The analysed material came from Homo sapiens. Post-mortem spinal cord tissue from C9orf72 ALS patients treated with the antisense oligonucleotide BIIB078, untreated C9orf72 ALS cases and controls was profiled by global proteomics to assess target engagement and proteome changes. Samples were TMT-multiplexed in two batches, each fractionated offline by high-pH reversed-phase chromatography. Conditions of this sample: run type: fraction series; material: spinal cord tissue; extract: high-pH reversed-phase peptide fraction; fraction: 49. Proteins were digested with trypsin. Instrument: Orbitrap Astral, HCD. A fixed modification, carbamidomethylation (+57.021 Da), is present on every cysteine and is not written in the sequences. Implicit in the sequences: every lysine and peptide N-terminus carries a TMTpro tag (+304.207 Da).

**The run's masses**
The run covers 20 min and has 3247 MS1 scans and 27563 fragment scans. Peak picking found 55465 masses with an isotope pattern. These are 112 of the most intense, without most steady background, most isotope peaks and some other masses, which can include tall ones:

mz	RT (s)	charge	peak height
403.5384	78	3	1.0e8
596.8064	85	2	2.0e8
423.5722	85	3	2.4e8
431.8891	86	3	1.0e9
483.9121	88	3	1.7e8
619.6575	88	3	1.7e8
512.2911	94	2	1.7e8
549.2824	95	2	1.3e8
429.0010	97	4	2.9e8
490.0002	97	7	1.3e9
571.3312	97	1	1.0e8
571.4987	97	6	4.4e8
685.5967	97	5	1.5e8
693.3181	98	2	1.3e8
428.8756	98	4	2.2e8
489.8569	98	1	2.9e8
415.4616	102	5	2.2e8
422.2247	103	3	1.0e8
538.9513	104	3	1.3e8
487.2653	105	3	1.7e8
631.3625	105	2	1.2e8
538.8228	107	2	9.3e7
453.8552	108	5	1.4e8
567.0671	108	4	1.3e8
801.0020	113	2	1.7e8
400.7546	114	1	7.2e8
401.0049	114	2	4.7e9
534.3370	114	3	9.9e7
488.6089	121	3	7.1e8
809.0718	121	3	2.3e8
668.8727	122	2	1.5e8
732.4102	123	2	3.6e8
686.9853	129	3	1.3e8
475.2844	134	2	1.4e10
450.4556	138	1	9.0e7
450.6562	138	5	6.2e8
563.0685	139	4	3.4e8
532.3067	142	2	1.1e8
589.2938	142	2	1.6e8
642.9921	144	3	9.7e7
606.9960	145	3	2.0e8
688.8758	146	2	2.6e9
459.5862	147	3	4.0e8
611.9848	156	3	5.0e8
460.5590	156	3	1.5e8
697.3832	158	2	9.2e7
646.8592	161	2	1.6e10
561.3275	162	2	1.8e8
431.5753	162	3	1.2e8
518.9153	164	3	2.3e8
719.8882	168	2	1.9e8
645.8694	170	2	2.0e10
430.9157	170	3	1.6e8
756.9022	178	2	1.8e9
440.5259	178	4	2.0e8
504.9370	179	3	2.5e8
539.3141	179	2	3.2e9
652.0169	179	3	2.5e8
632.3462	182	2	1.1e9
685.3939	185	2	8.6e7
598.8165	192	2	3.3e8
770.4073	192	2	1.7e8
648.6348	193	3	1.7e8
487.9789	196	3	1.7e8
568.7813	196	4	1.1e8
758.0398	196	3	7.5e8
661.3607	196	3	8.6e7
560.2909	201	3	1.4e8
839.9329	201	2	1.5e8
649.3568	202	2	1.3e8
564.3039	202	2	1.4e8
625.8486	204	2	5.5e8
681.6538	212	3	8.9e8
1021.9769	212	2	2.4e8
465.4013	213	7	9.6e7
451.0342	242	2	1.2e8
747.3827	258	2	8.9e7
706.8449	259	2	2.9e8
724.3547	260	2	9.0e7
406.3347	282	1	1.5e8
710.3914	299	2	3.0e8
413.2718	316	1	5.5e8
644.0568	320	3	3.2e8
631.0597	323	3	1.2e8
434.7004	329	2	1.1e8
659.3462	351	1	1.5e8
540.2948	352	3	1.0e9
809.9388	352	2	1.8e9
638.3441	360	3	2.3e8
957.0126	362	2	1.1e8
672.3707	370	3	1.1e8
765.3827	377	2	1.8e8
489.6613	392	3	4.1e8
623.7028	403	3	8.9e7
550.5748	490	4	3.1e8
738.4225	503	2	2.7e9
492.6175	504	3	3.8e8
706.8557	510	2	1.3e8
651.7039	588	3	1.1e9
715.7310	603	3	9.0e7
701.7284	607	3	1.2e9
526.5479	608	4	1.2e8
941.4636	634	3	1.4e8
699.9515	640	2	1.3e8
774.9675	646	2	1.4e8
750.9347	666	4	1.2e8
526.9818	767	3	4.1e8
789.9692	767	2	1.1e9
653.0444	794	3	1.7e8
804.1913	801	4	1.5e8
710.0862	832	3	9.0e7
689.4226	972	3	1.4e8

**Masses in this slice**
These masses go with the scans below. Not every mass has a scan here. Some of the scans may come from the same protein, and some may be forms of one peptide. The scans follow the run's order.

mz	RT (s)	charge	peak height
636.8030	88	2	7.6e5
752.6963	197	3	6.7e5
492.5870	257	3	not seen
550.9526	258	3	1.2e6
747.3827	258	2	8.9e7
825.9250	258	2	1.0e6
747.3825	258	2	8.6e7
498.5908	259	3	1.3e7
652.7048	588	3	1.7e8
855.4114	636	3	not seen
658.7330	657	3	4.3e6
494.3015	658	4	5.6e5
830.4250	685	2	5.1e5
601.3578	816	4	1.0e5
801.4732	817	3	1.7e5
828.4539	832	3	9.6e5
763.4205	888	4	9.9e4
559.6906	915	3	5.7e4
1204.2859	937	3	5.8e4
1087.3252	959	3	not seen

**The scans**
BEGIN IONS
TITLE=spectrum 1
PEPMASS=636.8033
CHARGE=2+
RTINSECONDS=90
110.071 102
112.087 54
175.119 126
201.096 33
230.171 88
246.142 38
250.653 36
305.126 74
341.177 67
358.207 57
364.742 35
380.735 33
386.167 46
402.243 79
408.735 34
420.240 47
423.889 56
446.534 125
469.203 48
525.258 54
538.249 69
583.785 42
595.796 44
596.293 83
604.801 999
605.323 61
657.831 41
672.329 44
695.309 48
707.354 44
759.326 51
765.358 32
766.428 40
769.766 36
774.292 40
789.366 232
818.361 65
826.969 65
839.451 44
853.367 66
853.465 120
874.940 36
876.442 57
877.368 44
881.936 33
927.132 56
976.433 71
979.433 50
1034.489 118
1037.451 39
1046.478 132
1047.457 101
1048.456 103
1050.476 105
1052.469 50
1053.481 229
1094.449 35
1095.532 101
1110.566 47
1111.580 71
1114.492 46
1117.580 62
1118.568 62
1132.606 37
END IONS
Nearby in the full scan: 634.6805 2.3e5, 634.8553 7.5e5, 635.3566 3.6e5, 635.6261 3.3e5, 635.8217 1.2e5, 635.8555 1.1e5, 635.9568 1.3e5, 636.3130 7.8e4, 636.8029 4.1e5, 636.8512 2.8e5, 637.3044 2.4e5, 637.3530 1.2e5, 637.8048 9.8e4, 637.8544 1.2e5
Peptide matches:
- DANCSVM(ox)R: 90%
Identified fragments: 175.119: y1; 853.367: y7; 420.240: b1; 605.323: b3; 765.358: b4; 305.126: y2-NH3; 789.366: y7-CH4SO; 1034.489: b7-CH4SO; 604.801: p-CH4SO(2+); 112.087: imm. R-NH3

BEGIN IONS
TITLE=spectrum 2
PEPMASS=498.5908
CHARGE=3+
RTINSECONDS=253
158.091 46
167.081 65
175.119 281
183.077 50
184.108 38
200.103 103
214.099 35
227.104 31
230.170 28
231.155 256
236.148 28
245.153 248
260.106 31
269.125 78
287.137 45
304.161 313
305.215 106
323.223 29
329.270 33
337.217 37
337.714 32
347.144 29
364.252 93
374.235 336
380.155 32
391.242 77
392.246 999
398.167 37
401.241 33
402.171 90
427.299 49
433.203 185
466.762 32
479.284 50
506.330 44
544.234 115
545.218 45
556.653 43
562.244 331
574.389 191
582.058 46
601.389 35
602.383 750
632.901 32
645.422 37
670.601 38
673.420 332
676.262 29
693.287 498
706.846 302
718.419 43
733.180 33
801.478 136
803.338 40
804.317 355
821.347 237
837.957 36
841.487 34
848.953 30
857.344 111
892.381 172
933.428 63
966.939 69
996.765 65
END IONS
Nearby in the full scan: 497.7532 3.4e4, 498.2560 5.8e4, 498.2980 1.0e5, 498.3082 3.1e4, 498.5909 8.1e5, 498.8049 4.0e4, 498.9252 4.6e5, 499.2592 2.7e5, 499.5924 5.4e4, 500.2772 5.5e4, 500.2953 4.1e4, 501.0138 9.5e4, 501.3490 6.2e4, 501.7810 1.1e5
Peptide matches:
- SPLAQMEEER: 99%
Identified fragments: 175.119: y1; 304.161: y2; 433.203: y3; 562.244: y4; 693.287: y5; 347.144: y5(2+); 821.347: y6; 892.381: y7; 392.246: b1; 602.383: b3; 673.420: b4; 801.478: b5; 158.091: y1-NH3; 287.137: y2-NH3; 544.234: y4-H2O; 545.218: y4-NH3; 676.262: y5-NH3; 803.338: y6-H2O; 804.317: y6-NH3; 402.171: y6-H2O(2+); 364.252: a1; 574.389: a3; 645.422: a4; 200.103: AQ internal; 260.106: QM internal; 305.215: tag ion

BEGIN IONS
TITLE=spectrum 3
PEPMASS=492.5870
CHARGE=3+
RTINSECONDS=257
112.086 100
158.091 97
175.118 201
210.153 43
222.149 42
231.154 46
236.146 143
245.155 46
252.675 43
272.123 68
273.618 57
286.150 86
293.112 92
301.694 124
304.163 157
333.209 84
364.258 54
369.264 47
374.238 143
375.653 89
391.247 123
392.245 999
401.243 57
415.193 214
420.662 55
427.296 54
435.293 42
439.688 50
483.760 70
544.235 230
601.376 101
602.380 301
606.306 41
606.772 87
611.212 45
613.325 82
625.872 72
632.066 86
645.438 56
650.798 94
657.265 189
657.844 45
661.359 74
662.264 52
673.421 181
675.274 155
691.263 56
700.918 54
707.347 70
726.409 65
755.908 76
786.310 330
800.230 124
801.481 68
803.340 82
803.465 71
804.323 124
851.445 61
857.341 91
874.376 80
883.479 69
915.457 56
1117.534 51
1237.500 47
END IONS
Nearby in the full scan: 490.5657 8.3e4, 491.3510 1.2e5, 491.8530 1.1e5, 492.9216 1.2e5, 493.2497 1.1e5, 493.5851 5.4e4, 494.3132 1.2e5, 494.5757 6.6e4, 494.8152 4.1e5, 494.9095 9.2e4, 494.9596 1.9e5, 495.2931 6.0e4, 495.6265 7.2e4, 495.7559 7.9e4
Against scan 2, this peptide measures about 18.01 Da lighter. Shared peaks include scan 2's b1, b3, b4, b5, y1 and y2. Moved by the same mass: that scan's y3 to 415.193, y4 to 544.235, y5 to 675.274, y6 to 803.340, y7 to 874.376.
Peptide matches:
- SPLAQMEE(-h2o)ER: 55%
- SPLAQMEEE(-h2o)R: 25%
- SPLAQME(-h2o)EER: 10%
Same sequence; the site is what is uncertain.
Identified fragments (top candidate): 175.118: y1; 304.163: y2; 415.193: y3; 544.235: y4; 675.274: y5; 803.340: y6; 874.376: y7; 392.245: b1; 602.380: b3; 673.421: b4; 801.481: b5; 158.091: y1-NH3; 286.150: y2-H2O; 657.265: y5-H2O; 786.310: y6-NH3; 857.341: y7-NH3; 364.258: a1; 112.086: imm. R-NH3

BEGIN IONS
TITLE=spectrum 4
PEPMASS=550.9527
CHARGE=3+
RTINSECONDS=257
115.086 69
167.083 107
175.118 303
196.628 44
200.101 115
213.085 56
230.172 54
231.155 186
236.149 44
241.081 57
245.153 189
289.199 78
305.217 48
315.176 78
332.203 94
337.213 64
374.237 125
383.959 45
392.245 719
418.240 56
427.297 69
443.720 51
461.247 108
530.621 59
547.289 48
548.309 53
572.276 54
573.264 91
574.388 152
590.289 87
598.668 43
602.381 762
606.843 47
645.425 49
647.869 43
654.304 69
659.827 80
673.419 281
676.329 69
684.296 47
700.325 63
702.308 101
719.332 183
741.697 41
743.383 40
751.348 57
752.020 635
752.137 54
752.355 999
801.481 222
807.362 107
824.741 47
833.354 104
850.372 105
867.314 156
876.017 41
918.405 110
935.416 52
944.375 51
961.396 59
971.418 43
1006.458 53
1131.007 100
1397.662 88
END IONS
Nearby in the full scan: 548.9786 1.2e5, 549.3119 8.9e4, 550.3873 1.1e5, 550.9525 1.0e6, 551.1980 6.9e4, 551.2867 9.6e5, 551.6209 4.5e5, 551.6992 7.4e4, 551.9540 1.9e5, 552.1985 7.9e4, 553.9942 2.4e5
Relative to scan 2, the neutral mass is about 157.09 Da heavier. The peaks in common include scan 2's b1, b3, b4, b5 and y1. Moved by the same mass: that scan's y2 to 461.247 (y3 here), y3 to 590.289 (y4 here), y4 to 719.332 (y5 here), y5 to 850.372 (y6 here).
Peptide matches:
- SPLAQMEEER(cit)R: 90%
Identified fragments: 175.118: y1; 332.203: y2; 461.247: y3; 590.289: y4; 719.332: y5; 850.372: y6; 392.245: b1; 602.381: b3; 673.419: b4; 801.481: b5; 315.176: y2-NH3; 572.276: y4-H2O; 573.264: y4-NH3; 702.308: y5-NH3; 961.396: y7-NH3; 574.388: a3; 645.425: a4; 200.101: AQ internal

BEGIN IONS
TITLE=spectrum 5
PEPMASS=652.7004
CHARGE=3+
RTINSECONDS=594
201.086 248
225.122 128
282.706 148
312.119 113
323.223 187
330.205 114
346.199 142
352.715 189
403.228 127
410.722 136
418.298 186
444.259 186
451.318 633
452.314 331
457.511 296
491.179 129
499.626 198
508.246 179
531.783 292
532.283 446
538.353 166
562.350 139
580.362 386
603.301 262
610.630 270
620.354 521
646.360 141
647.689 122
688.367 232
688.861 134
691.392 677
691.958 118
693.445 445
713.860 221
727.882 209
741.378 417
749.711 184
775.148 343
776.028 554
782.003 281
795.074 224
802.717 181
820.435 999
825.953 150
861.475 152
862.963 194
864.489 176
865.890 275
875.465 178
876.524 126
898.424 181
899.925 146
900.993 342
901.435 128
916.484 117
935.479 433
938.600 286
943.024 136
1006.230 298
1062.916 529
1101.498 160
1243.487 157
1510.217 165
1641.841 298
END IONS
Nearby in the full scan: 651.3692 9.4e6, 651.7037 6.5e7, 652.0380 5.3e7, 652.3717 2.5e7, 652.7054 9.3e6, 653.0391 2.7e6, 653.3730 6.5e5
Peptide matches:
- ISDAELEAELEK selected as M+1: 99%
Identified fragments: 451.318: y1; 580.362: y2; 693.445: y3; 418.298: b1; 620.354: b3; 691.392: b4; 820.435: b5; 562.350: y2-H2O; 646.360: p-H2O(3+)

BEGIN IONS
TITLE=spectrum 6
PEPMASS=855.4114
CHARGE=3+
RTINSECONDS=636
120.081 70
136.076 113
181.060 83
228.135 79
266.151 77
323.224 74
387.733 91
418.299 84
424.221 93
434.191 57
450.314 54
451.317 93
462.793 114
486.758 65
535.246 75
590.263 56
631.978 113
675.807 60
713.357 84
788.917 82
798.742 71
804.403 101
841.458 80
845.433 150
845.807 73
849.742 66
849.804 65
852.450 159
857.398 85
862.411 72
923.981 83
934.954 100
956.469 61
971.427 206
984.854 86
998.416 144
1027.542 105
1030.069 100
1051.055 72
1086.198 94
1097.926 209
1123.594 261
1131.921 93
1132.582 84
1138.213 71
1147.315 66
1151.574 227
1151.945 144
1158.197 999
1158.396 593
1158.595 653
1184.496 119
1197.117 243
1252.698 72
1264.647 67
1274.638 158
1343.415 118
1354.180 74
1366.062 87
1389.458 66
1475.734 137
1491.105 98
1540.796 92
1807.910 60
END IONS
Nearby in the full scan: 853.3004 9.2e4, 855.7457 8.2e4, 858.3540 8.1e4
Peptide matches:
- DTYGDDPVSNQNIQYFLDR: 60%
Identified fragments: 713.357: y5; 971.427: b6; 849.742: p-NH3(3+); 120.081: imm. F; 136.076: imm. Y

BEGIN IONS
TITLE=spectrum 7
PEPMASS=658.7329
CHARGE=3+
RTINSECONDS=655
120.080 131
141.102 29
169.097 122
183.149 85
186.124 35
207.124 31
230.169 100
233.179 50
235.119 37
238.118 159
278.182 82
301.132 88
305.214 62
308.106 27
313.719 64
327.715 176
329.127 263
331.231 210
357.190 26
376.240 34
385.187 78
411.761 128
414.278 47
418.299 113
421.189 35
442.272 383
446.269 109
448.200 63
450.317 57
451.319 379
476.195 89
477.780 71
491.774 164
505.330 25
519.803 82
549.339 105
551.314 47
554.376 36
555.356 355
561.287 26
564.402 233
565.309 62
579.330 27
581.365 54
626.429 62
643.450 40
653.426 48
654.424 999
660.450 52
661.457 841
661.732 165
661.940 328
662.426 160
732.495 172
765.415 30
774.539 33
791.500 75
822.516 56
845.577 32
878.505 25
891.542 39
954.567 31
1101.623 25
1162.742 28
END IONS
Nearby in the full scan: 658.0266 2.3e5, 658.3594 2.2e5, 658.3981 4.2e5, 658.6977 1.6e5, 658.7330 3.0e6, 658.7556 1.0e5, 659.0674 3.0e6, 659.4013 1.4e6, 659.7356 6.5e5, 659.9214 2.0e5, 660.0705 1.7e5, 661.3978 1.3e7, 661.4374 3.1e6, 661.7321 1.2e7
Peptide matches:
- HIVPACFLAPLK: 99%
Identified fragments: 451.319: y1; 564.402: y2; 661.457: y3; 331.231: y3(2+); 732.495: y4; 845.577: y5; 442.272: b1; 555.356: b2; 278.182: b2(2+); 654.424: b3; 327.715: b3(2+); 376.240: b4(2+); 822.516: b5; 411.761: b5(2+); 491.774: b6(2+); 565.309: b7(2+); 414.278: a1; 626.429: a3; 141.102: PA-CO internal; 169.097: PA internal; 308.106: CF internal; 329.127: PAC internal; 421.189: CFL internal; 476.195: PACF internal; 120.080: imm. F; 305.214: tag ion

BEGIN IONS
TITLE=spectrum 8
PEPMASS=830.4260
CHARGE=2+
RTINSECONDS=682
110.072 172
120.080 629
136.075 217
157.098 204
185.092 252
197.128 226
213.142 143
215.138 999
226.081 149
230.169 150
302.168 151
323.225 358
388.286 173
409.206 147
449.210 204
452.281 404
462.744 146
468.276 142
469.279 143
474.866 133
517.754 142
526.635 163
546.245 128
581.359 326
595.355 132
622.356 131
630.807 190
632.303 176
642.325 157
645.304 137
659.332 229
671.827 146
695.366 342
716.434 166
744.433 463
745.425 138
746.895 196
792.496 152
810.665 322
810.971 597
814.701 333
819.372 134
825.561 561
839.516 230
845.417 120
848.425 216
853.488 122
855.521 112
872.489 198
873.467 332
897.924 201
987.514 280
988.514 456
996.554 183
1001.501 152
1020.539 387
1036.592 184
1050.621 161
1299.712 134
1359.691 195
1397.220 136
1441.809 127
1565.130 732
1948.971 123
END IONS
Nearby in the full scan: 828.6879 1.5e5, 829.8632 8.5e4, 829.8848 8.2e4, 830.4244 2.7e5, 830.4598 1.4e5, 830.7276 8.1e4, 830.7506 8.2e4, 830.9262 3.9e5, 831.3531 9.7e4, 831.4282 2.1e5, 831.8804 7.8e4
Peptide matches:
- YLYENLEESPV: 99%
Identified fragments: 215.138: y2; 302.168: y3; 468.276: b1; 581.359: b2; 744.433: b3; 873.467: b4; 987.514: b5; 197.128: y2-H2O; 716.434: a3; 136.075: imm. Y

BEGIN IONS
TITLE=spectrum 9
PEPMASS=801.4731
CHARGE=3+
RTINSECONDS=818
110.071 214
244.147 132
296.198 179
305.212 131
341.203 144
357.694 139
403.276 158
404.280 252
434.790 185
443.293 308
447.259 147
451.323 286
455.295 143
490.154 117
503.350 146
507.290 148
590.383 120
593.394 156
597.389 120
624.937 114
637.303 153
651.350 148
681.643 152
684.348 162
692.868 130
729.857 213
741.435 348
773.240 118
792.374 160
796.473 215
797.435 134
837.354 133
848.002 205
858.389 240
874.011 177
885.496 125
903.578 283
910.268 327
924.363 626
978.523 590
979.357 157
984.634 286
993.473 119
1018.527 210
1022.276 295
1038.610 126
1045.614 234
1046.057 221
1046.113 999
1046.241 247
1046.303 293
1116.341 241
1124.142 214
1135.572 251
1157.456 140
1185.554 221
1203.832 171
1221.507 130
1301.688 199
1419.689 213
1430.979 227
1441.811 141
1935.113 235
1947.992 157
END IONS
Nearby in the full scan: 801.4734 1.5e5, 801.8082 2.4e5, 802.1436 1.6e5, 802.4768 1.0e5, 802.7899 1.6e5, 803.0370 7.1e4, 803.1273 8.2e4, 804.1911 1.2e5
Peptide matches:
- VVSVLTVVHQDWLNGK: 90%
Identified fragments: 451.323: y1; 1301.688: y8; 651.350: y8(2+); 404.280: b1; 503.350: b2; 590.383: b3; 903.578: b6; 741.435: b11(2+); 984.634: b7-H2O; 110.071: imm. H; 305.212: tag ion

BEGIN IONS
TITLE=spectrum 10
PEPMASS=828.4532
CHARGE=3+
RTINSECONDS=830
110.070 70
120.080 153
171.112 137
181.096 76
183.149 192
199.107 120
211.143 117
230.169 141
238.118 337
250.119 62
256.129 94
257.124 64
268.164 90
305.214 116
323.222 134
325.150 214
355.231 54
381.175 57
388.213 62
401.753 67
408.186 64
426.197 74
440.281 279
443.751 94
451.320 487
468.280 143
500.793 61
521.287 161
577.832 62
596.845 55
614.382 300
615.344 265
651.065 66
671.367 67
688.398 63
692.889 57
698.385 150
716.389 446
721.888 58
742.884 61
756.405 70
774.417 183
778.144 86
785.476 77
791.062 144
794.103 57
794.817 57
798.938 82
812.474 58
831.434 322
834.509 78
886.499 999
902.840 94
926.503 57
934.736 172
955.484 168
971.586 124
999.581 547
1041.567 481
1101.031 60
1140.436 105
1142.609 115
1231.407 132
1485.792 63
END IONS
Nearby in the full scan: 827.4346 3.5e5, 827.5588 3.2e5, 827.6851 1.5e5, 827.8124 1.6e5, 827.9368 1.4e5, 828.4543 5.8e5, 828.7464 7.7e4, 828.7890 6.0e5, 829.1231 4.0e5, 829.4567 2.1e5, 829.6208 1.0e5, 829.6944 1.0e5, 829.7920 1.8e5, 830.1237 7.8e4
Peptide matches:
- YFTLGLPTGSTPLGCYK: 99%
Identified fragments: 451.320: y1; 614.382: y2; 774.417: y3; 831.434: y4; 1041.567: y6; 521.287: y6(2+); 1142.609: y7; 742.884: y11(2+); 468.280: b1; 615.344: b2; 716.389: b3; 886.499: b5; 999.581: b6; 756.405: y3-H2O; 926.503: y15-NH3(2+); 698.385: b3-H2O; 440.281: a1; 688.398: a3; 971.586: a6; 171.112: LG internal; 181.096: PT-H2O internal; 183.149: LP-CO internal; 199.107: PT internal; 211.143: LP internal; 238.118: PTG-H2O internal; 256.129: PTG internal; 268.164: GLP internal; 120.080: imm. F; 305.214: tag ion

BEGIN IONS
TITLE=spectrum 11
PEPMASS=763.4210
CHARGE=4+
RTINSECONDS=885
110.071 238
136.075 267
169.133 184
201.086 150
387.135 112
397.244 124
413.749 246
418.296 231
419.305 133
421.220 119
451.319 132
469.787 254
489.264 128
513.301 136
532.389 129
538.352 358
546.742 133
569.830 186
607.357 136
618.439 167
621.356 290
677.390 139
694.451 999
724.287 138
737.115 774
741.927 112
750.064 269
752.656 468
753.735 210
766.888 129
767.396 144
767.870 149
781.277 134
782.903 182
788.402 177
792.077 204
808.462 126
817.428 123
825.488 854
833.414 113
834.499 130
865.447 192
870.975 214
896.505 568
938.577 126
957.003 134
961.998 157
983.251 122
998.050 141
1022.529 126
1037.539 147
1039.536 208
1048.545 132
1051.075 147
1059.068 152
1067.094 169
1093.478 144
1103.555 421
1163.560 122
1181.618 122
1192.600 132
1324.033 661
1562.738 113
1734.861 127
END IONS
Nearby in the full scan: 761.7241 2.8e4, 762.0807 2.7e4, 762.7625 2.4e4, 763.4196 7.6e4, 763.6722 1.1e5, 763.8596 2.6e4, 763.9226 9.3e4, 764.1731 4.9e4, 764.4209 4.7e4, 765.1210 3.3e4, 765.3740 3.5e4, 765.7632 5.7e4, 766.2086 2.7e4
Peptide matches:
- LLYMLAEALPVSHGAHFSGDVSK: 90%
Identified fragments: 451.319: y1; 538.352: y2; 896.505: y6; 766.888: y12(2+); 957.003: y16(2+); 418.296: b1; 694.451: b3; 825.488: b4; 938.577: b5; 1048.545: y18-NH3(2+); 397.244: LPVS internal; 421.220: PVSH internal; 110.071: imm. H; 136.075: imm. Y; 767.396: y12(2+) isotope

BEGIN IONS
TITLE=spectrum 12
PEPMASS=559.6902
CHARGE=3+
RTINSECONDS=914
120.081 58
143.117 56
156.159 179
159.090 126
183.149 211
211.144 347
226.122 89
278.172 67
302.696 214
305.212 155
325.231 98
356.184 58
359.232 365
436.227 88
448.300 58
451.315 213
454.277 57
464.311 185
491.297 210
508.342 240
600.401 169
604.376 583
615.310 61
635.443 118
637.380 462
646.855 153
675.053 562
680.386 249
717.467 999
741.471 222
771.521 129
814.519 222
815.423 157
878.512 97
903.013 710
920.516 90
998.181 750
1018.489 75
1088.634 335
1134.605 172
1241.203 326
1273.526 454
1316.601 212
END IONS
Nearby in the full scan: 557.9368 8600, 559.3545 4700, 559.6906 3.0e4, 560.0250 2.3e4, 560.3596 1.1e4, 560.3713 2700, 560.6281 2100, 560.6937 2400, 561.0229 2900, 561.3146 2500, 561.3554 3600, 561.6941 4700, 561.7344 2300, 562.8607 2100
Peptide matches:
- WLIPLLEGK: 99%
Identified fragments: 451.315: y1; 508.342: y2; 637.380: y3; 491.297: b1; 604.376: b2; 717.467: b3; 814.519: b4; 159.090: imm. W

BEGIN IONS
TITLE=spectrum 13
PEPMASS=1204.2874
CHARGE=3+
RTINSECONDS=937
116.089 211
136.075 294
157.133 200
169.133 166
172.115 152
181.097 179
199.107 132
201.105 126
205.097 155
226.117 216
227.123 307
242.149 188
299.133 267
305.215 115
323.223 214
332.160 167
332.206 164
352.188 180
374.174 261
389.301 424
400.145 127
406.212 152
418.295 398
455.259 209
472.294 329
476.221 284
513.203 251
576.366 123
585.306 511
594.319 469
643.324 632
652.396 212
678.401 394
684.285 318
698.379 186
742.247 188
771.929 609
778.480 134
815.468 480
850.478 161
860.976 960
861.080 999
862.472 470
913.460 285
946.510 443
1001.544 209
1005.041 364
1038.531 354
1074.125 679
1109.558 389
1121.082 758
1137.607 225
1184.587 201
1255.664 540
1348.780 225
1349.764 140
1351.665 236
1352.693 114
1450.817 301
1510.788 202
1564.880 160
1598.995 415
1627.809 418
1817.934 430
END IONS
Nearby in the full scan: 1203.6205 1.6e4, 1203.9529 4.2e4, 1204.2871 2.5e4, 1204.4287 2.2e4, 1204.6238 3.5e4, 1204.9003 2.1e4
Peptide matches:
- LFSYMYSTAPTPQPGTGGTPLAGFGYGLPISR selected as M+2: 90%
Identified fragments: 472.294: y4; 862.472: y8; 1137.607: y11; 1817.934: y19; 1121.082: y23(2+); 418.295: b1; 652.396: b3; 815.468: b4; 946.510: b5; 1109.558: b6; 455.259: y4-NH3; 242.149: LAG internal; 136.075: imm. Y; 305.215: tag ion

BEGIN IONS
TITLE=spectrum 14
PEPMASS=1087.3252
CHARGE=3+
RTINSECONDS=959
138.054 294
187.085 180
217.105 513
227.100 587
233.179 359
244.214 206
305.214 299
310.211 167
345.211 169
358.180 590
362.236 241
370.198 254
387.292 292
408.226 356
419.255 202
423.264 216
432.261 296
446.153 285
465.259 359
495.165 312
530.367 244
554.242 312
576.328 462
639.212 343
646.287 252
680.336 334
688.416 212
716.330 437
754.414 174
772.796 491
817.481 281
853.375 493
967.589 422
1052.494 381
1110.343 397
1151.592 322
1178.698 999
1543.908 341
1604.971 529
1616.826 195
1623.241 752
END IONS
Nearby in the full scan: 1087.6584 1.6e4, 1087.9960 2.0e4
Peptide matches:
- GDVIQIIEKPPVGTWLGLLNGK: 60%
Identified fragments: 362.236: b1; 576.328: b3; 817.481: b5; 1604.971: b9; 305.214: tag ion

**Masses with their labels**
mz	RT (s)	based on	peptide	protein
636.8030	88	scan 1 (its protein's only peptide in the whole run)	DANCSVM(ox)R	TNPO3 (rests on one peptide)
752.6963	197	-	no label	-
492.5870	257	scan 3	SPLAQMEE(-h2o)ER (site uncertain)	SEPTIN7
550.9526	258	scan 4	SPLAQMEEER(cit)R	SEPTIN7
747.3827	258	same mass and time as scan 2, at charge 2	SPLAQMEEER	SEPTIN7
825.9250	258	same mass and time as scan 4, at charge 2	SPLAQMEEER(cit)R	SEPTIN7
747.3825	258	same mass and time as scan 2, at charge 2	SPLAQMEEER	SEPTIN7
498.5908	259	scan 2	SPLAQMEEER	SEPTIN7
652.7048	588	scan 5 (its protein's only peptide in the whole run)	ISDAELEAELEK selected as M+1	CHMP7 (rests on one peptide)
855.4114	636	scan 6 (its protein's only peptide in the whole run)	DTYGDDPVSNQNIQYFLDR (uncertain)	PDK2, if the peptide is right (rests on one peptide)
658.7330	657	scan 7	HIVPACFLAPLK	XPOT
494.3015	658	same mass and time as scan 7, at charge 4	HIVPACFLAPLK	XPOT
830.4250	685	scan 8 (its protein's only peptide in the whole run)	YLYENLEESPV	SCCPDH (rests on one peptide)
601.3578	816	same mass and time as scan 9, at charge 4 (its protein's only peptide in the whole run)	VVSVLTVVHQDWLNGK	IGHG2 (rests on one peptide)
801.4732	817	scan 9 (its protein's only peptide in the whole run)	VVSVLTVVHQDWLNGK	IGHG2 (rests on one peptide)
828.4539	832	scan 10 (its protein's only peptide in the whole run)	YFTLGLPTGSTPLGCYK	GNPDA1 (or a close relative) (rests on one peptide)
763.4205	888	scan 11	LLYMLAEALPVSHGAHFSGDVSK	XPOT
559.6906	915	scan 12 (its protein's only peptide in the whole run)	WLIPLLEGK	ACAD10 (rests on one peptide)
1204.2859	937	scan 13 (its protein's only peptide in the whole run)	LFSYMYSTAPTPQPGTGGTPLAGFGYGLPISR selected as M+2	PDK2 (rests on one peptide)
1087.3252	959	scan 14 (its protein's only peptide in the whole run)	GDVIQIIEKPPVGTWLGLLNGK (uncertain)	SASH3, if the peptide is right (rests on one peptide)

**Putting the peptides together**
- Scans 2, 3 and 4: 2 peptides of Septin-7 (SEPTIN7, Q16181). These scans cover residues 334-344 of its 437 residues.
- Scans 7 and 11: 2 peptides of Exportin-T (XPOT, O43592). These scans cover residues 452-474 and 872-883 of its 962 residues.